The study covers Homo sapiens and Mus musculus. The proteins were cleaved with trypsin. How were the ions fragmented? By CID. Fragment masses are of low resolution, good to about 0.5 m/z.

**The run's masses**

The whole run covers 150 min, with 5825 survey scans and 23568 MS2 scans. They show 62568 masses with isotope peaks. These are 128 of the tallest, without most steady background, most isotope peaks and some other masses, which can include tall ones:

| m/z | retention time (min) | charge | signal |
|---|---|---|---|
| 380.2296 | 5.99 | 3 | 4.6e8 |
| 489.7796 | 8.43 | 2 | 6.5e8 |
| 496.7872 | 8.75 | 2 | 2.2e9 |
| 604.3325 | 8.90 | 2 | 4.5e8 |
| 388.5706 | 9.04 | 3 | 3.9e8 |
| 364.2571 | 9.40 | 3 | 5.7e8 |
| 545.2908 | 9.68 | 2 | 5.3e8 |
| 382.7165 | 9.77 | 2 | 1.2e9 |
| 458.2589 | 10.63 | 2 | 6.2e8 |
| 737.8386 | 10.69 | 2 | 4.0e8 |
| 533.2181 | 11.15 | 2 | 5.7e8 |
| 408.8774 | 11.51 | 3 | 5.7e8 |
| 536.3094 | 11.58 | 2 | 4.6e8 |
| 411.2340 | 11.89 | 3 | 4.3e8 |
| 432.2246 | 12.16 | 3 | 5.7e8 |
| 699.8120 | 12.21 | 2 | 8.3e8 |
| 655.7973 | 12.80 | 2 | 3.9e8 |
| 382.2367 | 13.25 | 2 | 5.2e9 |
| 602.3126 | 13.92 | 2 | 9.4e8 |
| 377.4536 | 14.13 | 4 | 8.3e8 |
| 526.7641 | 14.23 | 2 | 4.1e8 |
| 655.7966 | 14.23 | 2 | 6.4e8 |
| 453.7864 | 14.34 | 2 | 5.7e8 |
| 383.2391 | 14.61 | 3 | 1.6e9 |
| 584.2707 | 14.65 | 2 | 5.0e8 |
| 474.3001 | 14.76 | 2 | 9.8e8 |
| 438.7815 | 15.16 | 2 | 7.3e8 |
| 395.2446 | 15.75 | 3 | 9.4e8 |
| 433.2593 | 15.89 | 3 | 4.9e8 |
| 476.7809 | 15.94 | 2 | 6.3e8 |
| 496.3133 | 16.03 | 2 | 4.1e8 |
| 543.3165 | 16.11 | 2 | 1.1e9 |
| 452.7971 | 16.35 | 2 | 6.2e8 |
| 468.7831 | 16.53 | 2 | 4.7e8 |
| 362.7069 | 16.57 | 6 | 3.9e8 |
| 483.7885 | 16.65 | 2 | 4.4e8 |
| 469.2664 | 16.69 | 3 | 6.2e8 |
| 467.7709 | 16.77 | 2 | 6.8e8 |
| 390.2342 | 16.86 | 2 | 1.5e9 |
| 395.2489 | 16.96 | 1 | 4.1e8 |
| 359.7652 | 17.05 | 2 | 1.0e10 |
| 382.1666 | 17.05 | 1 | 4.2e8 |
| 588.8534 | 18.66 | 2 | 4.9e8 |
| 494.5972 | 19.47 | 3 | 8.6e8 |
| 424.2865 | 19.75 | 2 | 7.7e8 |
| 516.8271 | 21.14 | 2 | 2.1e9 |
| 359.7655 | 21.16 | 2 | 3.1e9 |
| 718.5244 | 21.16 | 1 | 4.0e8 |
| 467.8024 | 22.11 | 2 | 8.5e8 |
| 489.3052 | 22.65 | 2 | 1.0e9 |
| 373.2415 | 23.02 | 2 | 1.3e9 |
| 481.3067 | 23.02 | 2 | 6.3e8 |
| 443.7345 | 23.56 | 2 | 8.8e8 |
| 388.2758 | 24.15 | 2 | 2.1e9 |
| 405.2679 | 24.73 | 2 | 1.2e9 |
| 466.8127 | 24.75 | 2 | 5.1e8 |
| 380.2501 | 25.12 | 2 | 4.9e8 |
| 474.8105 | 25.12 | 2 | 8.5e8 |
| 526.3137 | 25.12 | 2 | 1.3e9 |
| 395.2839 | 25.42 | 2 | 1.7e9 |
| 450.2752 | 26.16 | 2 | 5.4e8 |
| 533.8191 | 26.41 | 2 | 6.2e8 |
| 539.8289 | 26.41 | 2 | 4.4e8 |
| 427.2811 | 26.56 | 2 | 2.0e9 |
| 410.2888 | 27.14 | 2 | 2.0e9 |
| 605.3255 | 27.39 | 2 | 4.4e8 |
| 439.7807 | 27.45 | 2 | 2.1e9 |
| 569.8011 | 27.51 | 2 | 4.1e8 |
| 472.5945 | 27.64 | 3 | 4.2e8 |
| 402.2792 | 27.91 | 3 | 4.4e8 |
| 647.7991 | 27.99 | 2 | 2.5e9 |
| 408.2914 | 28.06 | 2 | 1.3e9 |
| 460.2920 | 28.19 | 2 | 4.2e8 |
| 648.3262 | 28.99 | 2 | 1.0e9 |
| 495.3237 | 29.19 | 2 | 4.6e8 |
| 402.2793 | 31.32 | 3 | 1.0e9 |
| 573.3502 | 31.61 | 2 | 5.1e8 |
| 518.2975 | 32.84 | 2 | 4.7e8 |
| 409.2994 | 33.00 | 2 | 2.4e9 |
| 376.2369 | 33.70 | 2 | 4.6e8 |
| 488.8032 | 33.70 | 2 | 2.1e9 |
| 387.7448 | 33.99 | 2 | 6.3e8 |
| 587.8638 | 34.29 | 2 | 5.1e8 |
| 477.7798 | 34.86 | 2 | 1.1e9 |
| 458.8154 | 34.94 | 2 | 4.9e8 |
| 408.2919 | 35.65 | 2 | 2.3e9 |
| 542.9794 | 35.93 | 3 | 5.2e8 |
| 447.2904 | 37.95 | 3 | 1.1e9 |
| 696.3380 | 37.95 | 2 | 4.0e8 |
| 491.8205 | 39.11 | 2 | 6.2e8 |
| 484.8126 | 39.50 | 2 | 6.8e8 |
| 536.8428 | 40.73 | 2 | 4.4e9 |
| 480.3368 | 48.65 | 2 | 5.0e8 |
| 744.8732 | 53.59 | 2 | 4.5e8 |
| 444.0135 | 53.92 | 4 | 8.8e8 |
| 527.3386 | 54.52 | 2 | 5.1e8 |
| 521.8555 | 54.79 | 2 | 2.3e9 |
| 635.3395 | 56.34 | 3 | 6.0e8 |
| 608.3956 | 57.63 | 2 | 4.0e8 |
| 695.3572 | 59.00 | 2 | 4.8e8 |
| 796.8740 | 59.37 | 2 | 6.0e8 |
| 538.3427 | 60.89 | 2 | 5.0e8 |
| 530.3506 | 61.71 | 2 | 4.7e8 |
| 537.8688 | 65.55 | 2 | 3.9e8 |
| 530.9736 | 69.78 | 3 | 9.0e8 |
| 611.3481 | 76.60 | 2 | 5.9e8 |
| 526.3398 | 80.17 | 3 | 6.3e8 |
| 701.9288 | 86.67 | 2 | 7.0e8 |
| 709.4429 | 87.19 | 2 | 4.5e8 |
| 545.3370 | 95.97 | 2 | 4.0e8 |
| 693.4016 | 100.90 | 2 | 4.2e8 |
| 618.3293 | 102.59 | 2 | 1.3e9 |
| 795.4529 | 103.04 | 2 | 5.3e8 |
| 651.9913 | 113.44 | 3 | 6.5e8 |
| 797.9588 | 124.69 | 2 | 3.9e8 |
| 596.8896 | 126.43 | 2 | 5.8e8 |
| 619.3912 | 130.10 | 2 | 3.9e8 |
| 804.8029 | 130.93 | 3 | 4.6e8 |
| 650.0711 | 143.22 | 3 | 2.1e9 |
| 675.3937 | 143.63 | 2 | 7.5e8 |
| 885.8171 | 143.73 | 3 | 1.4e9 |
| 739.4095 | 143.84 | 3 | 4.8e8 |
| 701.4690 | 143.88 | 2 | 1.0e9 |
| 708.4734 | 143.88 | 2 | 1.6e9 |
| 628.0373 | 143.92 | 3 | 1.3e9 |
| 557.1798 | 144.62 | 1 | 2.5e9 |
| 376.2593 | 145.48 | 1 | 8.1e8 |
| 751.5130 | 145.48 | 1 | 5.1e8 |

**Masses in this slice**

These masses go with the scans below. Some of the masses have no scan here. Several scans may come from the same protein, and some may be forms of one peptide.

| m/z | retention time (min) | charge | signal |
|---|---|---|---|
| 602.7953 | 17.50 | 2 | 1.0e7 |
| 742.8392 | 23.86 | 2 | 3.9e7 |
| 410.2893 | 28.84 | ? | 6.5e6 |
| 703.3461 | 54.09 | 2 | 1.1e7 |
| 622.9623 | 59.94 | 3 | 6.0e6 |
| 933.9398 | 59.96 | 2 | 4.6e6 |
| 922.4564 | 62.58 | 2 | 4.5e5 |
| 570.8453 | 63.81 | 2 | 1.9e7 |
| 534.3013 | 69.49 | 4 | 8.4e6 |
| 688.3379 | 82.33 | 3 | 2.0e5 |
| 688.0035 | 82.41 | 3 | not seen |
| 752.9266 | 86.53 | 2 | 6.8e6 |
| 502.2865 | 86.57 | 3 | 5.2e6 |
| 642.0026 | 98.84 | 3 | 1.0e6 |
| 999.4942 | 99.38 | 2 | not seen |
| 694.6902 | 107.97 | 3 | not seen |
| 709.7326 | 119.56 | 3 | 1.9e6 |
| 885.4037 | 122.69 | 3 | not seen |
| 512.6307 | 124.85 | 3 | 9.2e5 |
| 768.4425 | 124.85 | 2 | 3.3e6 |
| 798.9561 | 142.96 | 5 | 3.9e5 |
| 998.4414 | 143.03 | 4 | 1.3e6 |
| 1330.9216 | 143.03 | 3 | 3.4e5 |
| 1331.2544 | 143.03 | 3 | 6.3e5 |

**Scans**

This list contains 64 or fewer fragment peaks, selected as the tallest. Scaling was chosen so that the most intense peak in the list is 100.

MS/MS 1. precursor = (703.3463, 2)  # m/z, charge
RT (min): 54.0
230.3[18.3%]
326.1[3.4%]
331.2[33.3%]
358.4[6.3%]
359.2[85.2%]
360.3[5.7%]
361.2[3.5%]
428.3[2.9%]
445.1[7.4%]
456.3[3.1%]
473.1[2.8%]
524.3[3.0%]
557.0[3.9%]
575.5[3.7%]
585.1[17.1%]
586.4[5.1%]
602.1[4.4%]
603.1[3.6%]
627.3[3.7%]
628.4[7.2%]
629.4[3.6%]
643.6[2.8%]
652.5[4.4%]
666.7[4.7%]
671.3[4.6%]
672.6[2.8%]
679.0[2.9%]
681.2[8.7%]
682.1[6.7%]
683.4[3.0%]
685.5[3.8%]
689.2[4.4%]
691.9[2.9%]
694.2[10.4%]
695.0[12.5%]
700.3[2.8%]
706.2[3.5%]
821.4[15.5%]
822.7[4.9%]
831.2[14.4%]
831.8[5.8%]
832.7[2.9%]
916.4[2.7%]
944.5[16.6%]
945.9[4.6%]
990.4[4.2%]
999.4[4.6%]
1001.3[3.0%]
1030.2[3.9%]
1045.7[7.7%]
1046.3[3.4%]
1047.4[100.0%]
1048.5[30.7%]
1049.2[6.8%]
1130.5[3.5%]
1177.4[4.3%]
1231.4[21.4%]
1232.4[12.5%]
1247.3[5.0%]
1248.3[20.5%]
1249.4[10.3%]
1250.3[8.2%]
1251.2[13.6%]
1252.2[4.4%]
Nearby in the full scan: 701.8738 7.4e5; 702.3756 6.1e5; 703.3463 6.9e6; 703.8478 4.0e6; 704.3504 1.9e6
Peptide call: (tmt)-EPEDMITGER, 0.99
Labelled peaks:
1047.4: y9
359.2: b1
331.2: a1
1048.5: y9 13C
1231.4: b9
585.1: b3
944.5: b6
821.4: y7
831.2: b5
1232.4: b9 13C
694.2: precursor-H2O^2+
445.1: y4-NH3
360.3: b1 13C
456.3: b2
524.3: y9^2+
428.3: a2
700.3: b4

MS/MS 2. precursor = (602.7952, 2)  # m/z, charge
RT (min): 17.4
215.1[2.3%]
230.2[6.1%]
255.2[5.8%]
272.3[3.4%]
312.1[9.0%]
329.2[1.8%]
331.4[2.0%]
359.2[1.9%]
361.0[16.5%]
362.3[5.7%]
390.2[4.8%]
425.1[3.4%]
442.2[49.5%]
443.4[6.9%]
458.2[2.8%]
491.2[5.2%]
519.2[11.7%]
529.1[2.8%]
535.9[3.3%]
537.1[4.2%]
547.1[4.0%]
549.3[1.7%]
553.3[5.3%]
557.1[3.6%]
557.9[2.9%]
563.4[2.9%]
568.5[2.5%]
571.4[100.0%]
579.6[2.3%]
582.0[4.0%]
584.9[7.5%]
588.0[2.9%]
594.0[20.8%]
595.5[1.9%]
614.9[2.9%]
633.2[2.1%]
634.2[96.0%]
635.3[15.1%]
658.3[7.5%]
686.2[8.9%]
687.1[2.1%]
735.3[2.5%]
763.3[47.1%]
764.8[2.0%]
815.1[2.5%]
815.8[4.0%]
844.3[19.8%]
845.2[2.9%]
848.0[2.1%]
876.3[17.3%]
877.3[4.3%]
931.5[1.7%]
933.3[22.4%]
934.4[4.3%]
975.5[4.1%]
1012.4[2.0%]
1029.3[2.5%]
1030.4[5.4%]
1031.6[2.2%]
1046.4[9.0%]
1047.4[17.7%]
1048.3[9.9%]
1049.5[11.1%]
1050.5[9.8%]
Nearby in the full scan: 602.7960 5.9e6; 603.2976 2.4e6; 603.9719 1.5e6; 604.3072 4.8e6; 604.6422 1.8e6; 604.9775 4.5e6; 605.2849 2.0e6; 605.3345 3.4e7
Peptide call: (tmt)-C(cam)EDELGPR, 0.99
Labelled peaks:
571.4: y5
634.2: b3
442.2: y4
763.3: b4
933.3: b6
594.0: precursor-H2O^2+
876.3: b5
635.3: b3 13C
519.2: b2
312.1: y3-NH3
686.2: y6
443.4: y4 13C
1030.4: b7
553.3: y5-H2O
491.2: a2
390.2: b1
877.3: b5 13C
934.4: b6 13C
425.1: y4-NH3
735.3: a4
1031.6: b7 13C
687.1: y6 13C
1012.4: b7-H2O
329.2: y3

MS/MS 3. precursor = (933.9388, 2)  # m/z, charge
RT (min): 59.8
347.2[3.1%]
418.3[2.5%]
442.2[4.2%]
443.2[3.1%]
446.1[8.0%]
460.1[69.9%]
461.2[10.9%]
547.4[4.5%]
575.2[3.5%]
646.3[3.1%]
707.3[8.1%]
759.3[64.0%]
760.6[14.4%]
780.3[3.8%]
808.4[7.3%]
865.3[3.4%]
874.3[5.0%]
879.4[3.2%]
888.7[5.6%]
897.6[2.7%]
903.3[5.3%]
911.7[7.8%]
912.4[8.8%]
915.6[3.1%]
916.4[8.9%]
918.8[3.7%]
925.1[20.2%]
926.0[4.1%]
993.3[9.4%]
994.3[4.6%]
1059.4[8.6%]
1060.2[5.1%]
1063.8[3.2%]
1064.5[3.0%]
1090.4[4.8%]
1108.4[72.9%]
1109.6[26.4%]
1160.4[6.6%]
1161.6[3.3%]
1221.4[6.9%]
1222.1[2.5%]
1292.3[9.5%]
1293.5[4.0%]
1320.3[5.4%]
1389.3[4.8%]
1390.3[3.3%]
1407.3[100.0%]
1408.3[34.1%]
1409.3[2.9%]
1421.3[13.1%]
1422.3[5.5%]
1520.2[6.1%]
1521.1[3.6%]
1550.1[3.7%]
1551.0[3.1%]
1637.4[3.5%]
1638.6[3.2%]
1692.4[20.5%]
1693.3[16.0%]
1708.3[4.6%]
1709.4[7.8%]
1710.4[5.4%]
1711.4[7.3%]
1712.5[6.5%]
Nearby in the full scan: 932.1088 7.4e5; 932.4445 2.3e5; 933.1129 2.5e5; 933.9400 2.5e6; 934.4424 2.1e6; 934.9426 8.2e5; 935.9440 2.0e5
Peptide call: (tmt)-SETC(cam)TGQDLADLGDR, 0.99
Labelled peaks:
1407.3: b11
1108.4: b8
460.1: y4
759.3: y7
1408.3: b11 13C
1692.4: b14
925.1: precursor-H2O^2+
1693.3: b14 13C
1421.3: y13
461.2: y4 13C
1292.3: b10
993.3: b7
1059.4: y10
707.3: b4
446.1: b2
808.4: b5
1221.4: b9
1160.4: y11
1422.3: y13 13C
1320.3: y12
1060.2: y10 13C
874.3: y8
1090.4: b8-H2O
1389.3: b11-H2O
994.3: b7 13C
442.2: y4-H2O
1293.5: b10 13C
780.3: a5
575.2: y5
865.3: b6
1161.6: y11 13C
347.2: y3
646.3: y6
418.3: a2

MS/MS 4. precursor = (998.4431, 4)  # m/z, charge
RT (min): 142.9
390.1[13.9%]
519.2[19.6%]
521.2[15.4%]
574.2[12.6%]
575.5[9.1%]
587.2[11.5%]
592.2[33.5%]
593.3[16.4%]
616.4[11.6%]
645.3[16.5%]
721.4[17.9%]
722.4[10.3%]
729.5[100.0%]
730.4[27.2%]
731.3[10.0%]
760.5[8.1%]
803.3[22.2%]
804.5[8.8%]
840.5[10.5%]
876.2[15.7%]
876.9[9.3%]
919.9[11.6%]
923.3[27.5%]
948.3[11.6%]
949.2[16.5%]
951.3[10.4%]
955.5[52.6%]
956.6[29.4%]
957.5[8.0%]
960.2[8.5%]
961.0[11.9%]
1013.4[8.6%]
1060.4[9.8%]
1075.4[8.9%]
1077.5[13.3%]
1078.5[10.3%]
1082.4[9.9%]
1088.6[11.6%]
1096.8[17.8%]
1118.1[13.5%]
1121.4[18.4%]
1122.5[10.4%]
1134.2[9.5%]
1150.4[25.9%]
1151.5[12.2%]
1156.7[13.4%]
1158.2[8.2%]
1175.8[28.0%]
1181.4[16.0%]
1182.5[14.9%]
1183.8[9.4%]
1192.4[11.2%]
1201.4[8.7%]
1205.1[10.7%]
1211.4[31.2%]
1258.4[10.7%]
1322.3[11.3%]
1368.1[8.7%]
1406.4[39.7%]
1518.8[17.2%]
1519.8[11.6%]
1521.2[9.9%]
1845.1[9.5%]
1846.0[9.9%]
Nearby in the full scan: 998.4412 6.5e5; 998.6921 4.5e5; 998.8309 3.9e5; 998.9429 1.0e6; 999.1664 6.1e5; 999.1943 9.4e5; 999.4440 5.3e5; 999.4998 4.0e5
Peptide call: (tmt)-VTDALPEPEPAGAMAASEEGEEEEDEEDLEAMQSR, 0.99
Labelled peaks:
729.5: b5
955.5: b7
1406.4: b12
592.2: y5
956.6: b7 13C
730.4: b5 13C
1121.4: y19^2+
721.4: y6
1518.8: y28^2+
949.2: y8
593.3: y5 13C
1181.4: b9
521.2: y4
1182.5: b9 13C
390.1: y3
1156.7: y20^2+
1077.5: y18^2+ or b20^2+
574.2: y5-H2O
616.4: b4
919.9: y15^2+ or b17^2+
1322.3: y11
1192.4: y21^2+
722.4: y6 13C
1060.4: y9-H2O

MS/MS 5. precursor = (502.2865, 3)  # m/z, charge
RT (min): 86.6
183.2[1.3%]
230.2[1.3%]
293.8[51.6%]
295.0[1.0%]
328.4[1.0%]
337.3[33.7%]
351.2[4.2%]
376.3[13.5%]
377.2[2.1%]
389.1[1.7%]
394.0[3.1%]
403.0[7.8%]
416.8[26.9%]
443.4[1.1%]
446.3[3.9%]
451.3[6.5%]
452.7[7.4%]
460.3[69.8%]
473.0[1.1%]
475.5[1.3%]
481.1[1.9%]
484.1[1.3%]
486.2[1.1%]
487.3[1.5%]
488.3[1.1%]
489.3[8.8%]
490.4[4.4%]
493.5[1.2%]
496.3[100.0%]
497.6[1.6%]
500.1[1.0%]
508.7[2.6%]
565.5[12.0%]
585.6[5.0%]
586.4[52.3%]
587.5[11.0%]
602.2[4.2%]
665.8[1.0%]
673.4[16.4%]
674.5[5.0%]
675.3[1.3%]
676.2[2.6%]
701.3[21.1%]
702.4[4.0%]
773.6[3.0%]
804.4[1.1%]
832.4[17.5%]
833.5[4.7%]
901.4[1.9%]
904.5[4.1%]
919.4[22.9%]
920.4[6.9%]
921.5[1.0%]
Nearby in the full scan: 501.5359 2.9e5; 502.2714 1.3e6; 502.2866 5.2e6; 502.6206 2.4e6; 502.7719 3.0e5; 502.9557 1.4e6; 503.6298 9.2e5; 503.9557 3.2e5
Peptide call: (tmt)-DGAEVMSPLK(tmt), 0.99
Labelled peaks:
496.3: precursor-H2O^3+
460.3: b7^2+
586.4: y3
293.8: y3^2+
337.3: y4^2+
416.8: b6^2+
919.4: b7
701.3: b5
832.4: b6
673.4: y4
376.3: y1
565.5: b9^2+
587.5: y3 13C
489.3: y2
403.0: y5^2+
452.7: y6^2+
920.4: b7 13C
451.3: b7-H2O^2+
674.5: y4 13C
833.5: b6 13C
351.2: b5^2+
602.2: b4
702.4: b5 13C
508.7: b8^2+
377.2: y1 13C

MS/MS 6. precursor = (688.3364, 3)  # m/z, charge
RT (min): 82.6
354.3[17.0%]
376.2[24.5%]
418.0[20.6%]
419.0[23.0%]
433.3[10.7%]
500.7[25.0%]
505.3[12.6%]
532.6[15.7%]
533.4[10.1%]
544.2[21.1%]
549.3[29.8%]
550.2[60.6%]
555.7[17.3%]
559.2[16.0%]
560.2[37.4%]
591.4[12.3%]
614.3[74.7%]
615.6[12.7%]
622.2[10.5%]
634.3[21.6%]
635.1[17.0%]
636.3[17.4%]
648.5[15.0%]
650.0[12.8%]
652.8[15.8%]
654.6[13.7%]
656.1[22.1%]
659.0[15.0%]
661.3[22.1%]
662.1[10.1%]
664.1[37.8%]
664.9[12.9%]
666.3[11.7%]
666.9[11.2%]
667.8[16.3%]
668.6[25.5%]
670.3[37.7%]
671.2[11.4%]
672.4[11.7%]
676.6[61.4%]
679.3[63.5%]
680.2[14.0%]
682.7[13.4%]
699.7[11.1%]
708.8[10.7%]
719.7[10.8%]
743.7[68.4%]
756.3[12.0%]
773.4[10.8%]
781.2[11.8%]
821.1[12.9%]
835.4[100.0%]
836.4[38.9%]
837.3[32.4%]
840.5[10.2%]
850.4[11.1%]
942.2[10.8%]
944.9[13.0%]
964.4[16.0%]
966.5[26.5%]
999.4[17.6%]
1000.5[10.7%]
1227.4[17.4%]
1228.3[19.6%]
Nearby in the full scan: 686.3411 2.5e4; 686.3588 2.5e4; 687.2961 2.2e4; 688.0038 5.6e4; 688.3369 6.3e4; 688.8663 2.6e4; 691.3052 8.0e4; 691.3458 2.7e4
Peptide call: (tmt)-VEPEDAEVEPSNFAGSR isolated at M+1, 0.45
Labelled peaks:
835.4: y8
614.3: b9^2+
550.2: b8^2+
836.4: y8 13C
634.3: y6-NH3
999.4: b7
964.4: y9
532.6: y10^2+
666.3: b4-H2O
1000.5: b7 13C

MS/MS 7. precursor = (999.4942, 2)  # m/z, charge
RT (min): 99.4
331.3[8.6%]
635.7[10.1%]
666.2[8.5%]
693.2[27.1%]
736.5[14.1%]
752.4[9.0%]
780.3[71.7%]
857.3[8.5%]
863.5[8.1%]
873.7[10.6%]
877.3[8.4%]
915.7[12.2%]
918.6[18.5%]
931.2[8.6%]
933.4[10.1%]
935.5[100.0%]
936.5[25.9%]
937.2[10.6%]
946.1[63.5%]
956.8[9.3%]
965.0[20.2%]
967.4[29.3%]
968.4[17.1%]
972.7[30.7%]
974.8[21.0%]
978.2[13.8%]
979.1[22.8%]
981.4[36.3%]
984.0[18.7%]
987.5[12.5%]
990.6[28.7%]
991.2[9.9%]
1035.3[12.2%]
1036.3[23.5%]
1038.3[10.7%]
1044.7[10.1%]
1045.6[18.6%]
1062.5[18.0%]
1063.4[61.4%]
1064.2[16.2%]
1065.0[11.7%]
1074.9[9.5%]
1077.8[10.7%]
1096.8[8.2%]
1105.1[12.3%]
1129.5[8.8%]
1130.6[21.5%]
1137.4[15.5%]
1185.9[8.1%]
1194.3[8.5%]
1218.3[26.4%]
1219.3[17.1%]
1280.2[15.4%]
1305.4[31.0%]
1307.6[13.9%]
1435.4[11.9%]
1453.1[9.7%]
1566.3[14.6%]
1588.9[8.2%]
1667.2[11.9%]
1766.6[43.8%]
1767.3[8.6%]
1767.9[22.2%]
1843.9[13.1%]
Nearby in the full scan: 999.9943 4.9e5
Peptide call: (tmt)-TTGGFSPSVPFQSEDGR, 0.99
Labelled peaks:
935.5: y8
780.3: b6
1063.4: b9
1766.6: b15
1305.4: y12
990.6: precursor-H2O^2+
693.2: b5
1218.3: y11
936.5: y8 13C
1219.3: y11 13C
1307.6: b11
1435.4: b12 or y13-NH3
331.3: b1
877.3: b7

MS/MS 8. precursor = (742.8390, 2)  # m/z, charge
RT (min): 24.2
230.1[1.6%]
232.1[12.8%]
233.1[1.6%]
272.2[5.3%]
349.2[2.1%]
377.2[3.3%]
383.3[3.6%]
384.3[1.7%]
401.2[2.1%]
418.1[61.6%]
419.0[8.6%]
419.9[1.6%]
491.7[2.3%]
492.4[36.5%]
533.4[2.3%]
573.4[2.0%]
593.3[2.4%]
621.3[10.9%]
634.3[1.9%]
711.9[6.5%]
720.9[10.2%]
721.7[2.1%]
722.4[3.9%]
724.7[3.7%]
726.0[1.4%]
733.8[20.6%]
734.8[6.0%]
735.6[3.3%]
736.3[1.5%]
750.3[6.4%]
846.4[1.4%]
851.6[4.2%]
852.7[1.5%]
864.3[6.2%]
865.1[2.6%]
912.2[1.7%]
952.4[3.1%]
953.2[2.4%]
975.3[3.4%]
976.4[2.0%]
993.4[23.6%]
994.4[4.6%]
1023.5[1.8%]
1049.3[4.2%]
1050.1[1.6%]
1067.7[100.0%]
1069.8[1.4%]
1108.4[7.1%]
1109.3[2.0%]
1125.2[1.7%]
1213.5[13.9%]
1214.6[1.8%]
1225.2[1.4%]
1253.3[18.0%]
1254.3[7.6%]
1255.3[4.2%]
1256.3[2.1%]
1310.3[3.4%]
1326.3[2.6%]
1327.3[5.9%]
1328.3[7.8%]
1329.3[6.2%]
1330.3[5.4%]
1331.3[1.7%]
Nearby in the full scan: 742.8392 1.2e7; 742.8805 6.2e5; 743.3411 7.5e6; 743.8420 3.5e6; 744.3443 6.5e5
Peptide call: (tmt)-FDEETTN(deam)GEGR, 0.99
Labelled peaks:
1067.7: b7
418.1: y4
492.4: b2
993.4: y9
733.8: precursor-H2O^2+
1253.3: b9
232.1: y2
621.3: b3
419.0: y4 13C
1254.3: b9 13C
1108.4: y10
750.3: b4
864.3: y8
994.4: y9 13C
1049.3: b7-H2O
722.4: a4
1310.3: b10
975.3: y9-H2O
377.2: b1
952.4: b6
865.1: y8 13C
593.3: a3
401.2: y4-NH3
349.2: a1
1109.3: y10 13C
1050.1: b7-H2O 13C

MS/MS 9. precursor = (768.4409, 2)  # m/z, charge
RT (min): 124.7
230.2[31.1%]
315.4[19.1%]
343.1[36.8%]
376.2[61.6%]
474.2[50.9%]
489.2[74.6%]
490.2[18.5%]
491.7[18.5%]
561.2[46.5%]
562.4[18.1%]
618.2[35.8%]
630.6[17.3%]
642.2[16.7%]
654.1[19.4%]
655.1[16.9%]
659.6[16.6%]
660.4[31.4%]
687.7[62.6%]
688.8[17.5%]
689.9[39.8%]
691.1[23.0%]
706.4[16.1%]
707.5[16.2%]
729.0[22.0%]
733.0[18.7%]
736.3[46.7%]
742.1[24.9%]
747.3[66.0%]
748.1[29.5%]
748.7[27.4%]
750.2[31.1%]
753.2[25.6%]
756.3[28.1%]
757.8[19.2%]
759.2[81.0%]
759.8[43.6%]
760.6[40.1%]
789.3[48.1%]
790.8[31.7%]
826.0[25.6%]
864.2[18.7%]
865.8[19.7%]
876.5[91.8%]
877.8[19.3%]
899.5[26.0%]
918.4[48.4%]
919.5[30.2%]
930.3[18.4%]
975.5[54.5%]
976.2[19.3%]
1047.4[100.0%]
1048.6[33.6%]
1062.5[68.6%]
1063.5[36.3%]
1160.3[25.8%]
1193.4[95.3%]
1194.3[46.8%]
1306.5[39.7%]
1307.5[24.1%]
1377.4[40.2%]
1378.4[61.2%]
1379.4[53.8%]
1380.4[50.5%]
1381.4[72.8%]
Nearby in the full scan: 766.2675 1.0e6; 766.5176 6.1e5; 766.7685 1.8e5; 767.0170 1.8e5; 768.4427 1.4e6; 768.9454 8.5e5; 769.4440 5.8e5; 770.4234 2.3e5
Peptide call: (tmt)-LMSVEEELK(tmt), 0.98
Labelled peaks:
1047.4: b7
1193.4: y8
876.5: y5
759.2: precursor-H2O^2+
489.2: y2
1062.5: y7
747.3: y4
376.2: y1
975.5: y6
474.2: b2
918.4: b6
789.3: b5
1194.3: y8 13C
561.2: b3
343.1: b1
1063.5: y7 13C
618.2: y3
1048.6: b7 13C
919.5: b6 13C
748.1: y4 13C
490.2: y2 13C
642.2: b4-H2O

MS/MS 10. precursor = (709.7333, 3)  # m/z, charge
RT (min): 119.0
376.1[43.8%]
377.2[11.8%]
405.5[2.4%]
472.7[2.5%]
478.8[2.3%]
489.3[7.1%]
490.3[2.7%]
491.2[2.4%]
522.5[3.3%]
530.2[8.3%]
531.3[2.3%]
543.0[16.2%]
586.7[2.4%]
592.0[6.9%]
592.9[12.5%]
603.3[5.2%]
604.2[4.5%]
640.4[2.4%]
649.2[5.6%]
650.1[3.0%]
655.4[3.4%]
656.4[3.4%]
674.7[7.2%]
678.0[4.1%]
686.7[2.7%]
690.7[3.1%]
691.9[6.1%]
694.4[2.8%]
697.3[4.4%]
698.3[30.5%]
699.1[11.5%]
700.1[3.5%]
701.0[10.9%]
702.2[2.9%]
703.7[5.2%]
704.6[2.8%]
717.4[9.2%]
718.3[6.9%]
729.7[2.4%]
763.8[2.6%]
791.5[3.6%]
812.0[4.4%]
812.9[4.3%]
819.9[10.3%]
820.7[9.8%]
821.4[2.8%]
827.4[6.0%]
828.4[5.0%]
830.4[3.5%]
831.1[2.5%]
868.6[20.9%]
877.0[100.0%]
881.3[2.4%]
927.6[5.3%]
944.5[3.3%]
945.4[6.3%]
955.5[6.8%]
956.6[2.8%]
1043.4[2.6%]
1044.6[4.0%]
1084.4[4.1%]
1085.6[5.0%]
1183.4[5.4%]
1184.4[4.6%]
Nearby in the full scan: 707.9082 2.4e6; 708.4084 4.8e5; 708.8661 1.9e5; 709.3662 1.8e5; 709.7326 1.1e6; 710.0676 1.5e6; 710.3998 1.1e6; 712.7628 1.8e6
Peptide call: (tmt)-ANDPSLQEVNLNNIK(tmt), 0.99
Labelled peaks:
877.0: b14^2+
376.1: y1
698.3: y10-H2O^2+
543.0: b8^2+
377.2: y1 13C
819.9: b13^2+
717.4: y4
530.2: b3
489.3: y2
955.5: b7
827.4: b6
603.3: y3
522.5: y7^2+
944.5: y6
956.6: b7 13C
490.3: y2 13C
531.3: b3 13C

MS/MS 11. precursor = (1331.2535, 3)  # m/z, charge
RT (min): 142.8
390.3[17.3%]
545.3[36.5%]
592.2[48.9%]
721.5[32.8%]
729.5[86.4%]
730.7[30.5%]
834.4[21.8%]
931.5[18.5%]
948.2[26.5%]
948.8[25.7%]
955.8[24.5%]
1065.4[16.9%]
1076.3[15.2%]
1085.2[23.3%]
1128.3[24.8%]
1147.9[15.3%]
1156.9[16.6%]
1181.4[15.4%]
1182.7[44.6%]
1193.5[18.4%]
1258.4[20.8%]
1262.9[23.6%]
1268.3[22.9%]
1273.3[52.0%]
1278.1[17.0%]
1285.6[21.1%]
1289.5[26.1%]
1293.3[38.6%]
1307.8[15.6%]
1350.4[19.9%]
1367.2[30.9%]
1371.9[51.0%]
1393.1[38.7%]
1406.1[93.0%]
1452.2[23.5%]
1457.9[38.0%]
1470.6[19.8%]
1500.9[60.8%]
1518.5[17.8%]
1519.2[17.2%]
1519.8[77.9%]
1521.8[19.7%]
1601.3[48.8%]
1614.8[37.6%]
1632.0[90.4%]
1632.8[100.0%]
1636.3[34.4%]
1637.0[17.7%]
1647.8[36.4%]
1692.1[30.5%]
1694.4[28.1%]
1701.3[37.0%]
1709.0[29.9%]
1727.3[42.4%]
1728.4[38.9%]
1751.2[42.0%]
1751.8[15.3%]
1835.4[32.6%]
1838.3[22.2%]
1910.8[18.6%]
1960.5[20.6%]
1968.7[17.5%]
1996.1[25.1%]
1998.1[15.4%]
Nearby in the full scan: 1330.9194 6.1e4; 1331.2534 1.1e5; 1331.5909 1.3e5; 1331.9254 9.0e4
Peptide call: (tmt)-VTDALPEPEPAGAMAASEEGEEEEDEEDLEAMQSR isolated at M+1, 0.90
Labelled peaks:
1632.0: y30^2+
729.5: b5
592.2: y5
1751.2: b16
1393.1: b25^2+
1293.3: y23^2+
545.3: b3
721.5: y6
730.7: b5 13C
955.8: b7
834.4: y7
1521.8: b27^2+
931.5: y8-H2O
1518.5: y28^2+
390.3: y3
1156.9: y20^2+

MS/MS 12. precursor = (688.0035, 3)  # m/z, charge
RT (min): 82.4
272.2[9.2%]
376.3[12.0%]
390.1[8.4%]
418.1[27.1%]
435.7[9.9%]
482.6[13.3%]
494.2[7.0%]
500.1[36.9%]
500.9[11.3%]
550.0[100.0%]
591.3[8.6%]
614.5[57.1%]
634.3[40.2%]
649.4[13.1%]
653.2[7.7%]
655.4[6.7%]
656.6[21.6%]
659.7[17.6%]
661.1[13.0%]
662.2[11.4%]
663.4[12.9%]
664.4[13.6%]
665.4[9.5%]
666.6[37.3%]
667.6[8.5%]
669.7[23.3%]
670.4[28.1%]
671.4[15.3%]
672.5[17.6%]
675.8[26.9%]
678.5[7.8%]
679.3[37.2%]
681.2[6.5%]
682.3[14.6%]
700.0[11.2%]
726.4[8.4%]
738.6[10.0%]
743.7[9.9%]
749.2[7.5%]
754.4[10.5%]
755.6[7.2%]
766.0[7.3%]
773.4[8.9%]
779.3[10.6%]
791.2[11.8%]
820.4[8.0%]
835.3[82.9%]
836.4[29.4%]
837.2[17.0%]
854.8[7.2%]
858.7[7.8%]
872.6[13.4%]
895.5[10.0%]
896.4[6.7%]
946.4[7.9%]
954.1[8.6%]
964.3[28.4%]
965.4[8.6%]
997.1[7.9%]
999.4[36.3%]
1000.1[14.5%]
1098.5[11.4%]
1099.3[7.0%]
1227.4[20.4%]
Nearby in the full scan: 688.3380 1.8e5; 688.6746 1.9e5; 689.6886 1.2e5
Peptide call: (tmt)-VEPEDAEVEPSNFAGSR, 0.90
Labelled peaks:
550.0: b8^2+
835.3: y8
614.5: b9^2+
500.1: b7^2+
999.4: b7
836.4: y8 13C
964.3: y9
418.1: y8^2+
1227.4: b9
872.6: b14^2+
482.6: y9^2+
1098.5: b8
754.4: y14^2+ or b12-H2O^2+
965.4: y9 13C
390.1: y4
946.4: y9-H2O
1099.3: b8 13C

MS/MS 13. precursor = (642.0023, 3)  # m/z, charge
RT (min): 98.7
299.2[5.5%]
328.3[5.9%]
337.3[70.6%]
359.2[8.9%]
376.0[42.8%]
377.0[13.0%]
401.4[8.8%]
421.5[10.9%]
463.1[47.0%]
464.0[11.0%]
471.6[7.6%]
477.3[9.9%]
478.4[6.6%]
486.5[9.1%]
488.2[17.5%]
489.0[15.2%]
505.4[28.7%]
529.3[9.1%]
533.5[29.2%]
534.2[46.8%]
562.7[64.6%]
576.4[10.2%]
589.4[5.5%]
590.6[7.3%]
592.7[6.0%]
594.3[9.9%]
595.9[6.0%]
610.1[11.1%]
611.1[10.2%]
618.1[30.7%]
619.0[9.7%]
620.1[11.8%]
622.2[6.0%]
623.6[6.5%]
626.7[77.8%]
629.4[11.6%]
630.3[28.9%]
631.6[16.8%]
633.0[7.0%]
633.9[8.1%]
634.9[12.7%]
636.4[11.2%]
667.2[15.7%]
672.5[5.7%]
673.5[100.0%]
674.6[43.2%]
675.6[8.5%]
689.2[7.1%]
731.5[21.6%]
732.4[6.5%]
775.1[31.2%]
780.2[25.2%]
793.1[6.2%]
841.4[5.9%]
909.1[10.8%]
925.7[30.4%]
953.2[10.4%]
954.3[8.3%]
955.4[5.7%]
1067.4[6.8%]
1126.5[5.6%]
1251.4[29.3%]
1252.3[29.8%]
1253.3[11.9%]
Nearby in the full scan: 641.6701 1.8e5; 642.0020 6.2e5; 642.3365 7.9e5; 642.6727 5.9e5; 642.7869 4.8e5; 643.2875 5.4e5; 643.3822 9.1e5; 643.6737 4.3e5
Peptide call: (tmt)-DTSMEC(cam)LGQPLSK(tmt), 0.99
Labelled peaks:
673.5: y4
626.7: b9^2+
337.3: y4^2+
562.7: b8^2+
463.1: y2
534.2: b7^2+
376.0: y1
775.1: b12^2+
1251.4: b9
377.0: y1 13C
464.0: y2 13C
953.2: b6
576.4: y3
477.3: b6^2+ or y7-H2O^2+
486.5: y7^2+
359.2: y1-NH3
401.4: y5^2+
793.1: b5
841.4: y6-NH3

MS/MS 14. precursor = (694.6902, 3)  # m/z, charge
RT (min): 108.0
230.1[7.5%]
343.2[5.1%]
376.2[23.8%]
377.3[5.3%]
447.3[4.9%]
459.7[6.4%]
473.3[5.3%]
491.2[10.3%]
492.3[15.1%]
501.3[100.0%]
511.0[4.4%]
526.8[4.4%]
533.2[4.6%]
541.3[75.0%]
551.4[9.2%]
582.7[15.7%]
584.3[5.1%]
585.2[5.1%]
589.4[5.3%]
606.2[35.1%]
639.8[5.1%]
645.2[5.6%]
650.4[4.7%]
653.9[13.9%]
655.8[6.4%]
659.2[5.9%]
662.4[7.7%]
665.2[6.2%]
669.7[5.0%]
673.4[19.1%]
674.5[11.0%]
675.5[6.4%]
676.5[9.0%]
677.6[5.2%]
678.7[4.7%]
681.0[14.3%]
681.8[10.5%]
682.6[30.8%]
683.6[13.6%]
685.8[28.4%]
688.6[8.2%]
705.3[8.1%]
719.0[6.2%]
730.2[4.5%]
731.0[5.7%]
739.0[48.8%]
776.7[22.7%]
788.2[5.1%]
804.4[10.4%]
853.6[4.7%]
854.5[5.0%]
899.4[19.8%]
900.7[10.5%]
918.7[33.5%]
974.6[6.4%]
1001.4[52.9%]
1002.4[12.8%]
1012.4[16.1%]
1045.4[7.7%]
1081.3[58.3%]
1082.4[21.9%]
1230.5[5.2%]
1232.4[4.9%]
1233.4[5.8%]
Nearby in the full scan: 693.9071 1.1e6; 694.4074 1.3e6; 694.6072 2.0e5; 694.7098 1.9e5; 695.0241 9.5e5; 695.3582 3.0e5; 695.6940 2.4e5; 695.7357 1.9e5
Peptide call: (tmt)-LGDSMANYPQGLDDK(tmt), 0.98
Labelled peaks:
501.3: y7^2+
541.3: b8^2+
1081.3: b8
1001.4: y7
739.0: b12^2+
606.2: y3
682.6: b11^2+
376.2: y1
1082.4: b8 13C
673.4: b11-H2O^2+
582.7: y8^2+
492.3: y7-H2O^2+
653.9: b10^2+
1002.4: y7 13C
804.4: b6
491.2: y2
688.6: precursor-H2O^3+
705.3: a5
459.7: b7^2+
377.3: y1 13C
473.3: y2-H2O
343.2: b1
584.3: b4-H2O
639.8: y9^2+

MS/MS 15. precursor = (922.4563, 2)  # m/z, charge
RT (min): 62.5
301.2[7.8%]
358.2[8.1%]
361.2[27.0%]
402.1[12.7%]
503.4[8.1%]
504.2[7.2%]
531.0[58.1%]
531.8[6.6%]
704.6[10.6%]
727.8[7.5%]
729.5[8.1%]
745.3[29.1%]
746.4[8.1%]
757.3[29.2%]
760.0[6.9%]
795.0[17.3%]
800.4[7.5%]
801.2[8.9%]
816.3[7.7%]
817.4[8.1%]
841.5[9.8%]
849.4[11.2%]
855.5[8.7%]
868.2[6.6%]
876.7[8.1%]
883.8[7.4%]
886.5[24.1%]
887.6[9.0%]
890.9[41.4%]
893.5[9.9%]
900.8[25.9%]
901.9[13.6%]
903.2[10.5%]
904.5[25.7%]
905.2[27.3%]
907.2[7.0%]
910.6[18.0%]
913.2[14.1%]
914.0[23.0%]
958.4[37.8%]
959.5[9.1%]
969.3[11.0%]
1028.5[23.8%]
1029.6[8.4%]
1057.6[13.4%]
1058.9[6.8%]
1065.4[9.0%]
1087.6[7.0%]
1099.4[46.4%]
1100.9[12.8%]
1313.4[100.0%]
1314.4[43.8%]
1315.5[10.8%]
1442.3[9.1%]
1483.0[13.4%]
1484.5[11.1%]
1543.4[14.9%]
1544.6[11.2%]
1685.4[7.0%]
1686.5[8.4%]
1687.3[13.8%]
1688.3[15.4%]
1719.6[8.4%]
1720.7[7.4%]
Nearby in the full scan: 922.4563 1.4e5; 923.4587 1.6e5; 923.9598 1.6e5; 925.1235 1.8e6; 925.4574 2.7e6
Peptide call: (tmt)-ATEPEEAAAPTGEWR, 0.99
Labelled peaks:
1313.4: y12
531.0: b3
1099.4: b9
1314.4: y12 13C
958.4: y9
757.3: b5
745.3: y6
361.2: y2
886.5: b6
1028.5: b8
913.2: precursor-H2O^2+
402.1: b2
959.5: y9 13C
1029.6: b8 13C
746.4: y6 13C
729.5: a5
503.4: a3
301.2: b1
816.3: y7
1087.6: y10
868.2: b6-H2O

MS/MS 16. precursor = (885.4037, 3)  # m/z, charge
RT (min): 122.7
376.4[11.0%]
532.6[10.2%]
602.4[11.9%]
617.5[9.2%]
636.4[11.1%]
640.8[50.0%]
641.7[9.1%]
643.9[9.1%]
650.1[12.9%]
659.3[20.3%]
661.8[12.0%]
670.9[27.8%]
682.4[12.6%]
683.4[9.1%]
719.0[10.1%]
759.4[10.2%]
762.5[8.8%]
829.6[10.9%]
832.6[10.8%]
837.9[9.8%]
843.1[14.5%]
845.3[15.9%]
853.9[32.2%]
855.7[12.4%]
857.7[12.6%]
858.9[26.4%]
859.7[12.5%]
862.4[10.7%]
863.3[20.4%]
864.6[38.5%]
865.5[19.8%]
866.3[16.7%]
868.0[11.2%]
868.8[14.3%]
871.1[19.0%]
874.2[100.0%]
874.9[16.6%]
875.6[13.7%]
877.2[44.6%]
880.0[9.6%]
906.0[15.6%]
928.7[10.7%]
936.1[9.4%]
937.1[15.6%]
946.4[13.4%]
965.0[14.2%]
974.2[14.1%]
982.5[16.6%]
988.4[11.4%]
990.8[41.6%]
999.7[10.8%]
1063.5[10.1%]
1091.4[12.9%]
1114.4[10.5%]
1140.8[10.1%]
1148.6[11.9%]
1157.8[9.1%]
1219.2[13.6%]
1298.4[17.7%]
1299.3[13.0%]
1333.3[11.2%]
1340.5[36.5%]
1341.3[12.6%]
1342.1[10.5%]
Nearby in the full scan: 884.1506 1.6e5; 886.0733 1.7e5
Peptide call: unidentified

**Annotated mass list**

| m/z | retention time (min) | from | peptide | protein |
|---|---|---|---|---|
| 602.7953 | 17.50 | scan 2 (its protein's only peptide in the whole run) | (tmt)-C(cam)EDELGPR | Astn1 (rests on one peptide) |
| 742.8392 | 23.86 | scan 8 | (tmt)-FDEETTN(deam)GEGR | Tmod2 |
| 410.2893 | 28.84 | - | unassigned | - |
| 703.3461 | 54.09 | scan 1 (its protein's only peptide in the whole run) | (tmt)-EPEDMITGER | Fry (or a close relative) (rests on one peptide) |
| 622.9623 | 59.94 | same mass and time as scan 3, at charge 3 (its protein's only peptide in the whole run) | (tmt)-SETC(cam)TGQDLADLGDR | Spock2 (rests on one peptide) |
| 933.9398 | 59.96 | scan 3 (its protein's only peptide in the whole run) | (tmt)-SETC(cam)TGQDLADLGDR | Spock2 (rests on one peptide) |
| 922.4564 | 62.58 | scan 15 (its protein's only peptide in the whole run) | (tmt)-ATEPEEAAAPTGEWR | Cnnm3 (rests on one peptide) |
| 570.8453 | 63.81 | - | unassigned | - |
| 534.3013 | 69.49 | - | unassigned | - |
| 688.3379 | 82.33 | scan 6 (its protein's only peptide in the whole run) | (tmt)-VEPEDAEVEPSNFAGSR isolated at M+1 (only a guess) | Zcchc2, if the peptide is right (rests on one peptide) |
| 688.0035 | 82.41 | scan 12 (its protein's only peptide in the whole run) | (tmt)-VEPEDAEVEPSNFAGSR | Zcchc2 (rests on one peptide) |
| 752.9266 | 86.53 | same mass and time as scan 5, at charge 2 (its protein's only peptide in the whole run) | (tmt)-DGAEVMSPLK(tmt) | Actl6b (rests on one peptide) |
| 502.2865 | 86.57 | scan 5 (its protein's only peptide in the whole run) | (tmt)-DGAEVMSPLK(tmt) | Actl6b (rests on one peptide) |
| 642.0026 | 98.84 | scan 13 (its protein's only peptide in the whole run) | (tmt)-DTSMEC(cam)LGQPLSK(tmt) | Plekhm2 (rests on one peptide) |
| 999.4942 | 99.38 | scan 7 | (tmt)-TTGGFSPSVPFQSEDGR | Bltp1 |
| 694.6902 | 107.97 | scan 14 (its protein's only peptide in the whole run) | (tmt)-LGDSMANYPQGLDDK(tmt) | Nrn1 (rests on one peptide) |
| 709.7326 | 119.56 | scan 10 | (tmt)-ANDPSLQEVNLNNIK(tmt) | Tmod2 |
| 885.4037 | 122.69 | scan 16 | unassigned | - |
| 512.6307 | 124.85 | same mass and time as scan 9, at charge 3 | (tmt)-LMSVEEELK(tmt) | Dab2ip |
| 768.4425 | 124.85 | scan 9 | (tmt)-LMSVEEELK(tmt) | Dab2ip |
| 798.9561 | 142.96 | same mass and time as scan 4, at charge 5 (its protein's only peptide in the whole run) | (tmt)-VTDALPEPEPAGAMAASEEGEEEEDEEDLEAMQSR | Chmp3 (rests on one peptide) |
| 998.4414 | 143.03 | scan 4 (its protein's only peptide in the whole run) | (tmt)-VTDALPEPEPAGAMAASEEGEEEEDEEDLEAMQSR | Chmp3 (rests on one peptide) |
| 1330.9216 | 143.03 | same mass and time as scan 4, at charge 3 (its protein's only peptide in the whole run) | (tmt)-VTDALPEPEPAGAMAASEEGEEEEDEEDLEAMQSR | Chmp3 (rests on one peptide) |
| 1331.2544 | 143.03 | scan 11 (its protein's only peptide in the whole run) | (tmt)-VTDALPEPEPAGAMAASEEGEEEEDEEDLEAMQSR isolated at M+1 | Chmp3 (rests on one peptide) |

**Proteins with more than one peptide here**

- Scans 8 and 10: 2 peptides of Tropomodulin-2 (Tmod2, Q9JKK7). These scans cover residues 149-159 and 194-208 of its 351 residues.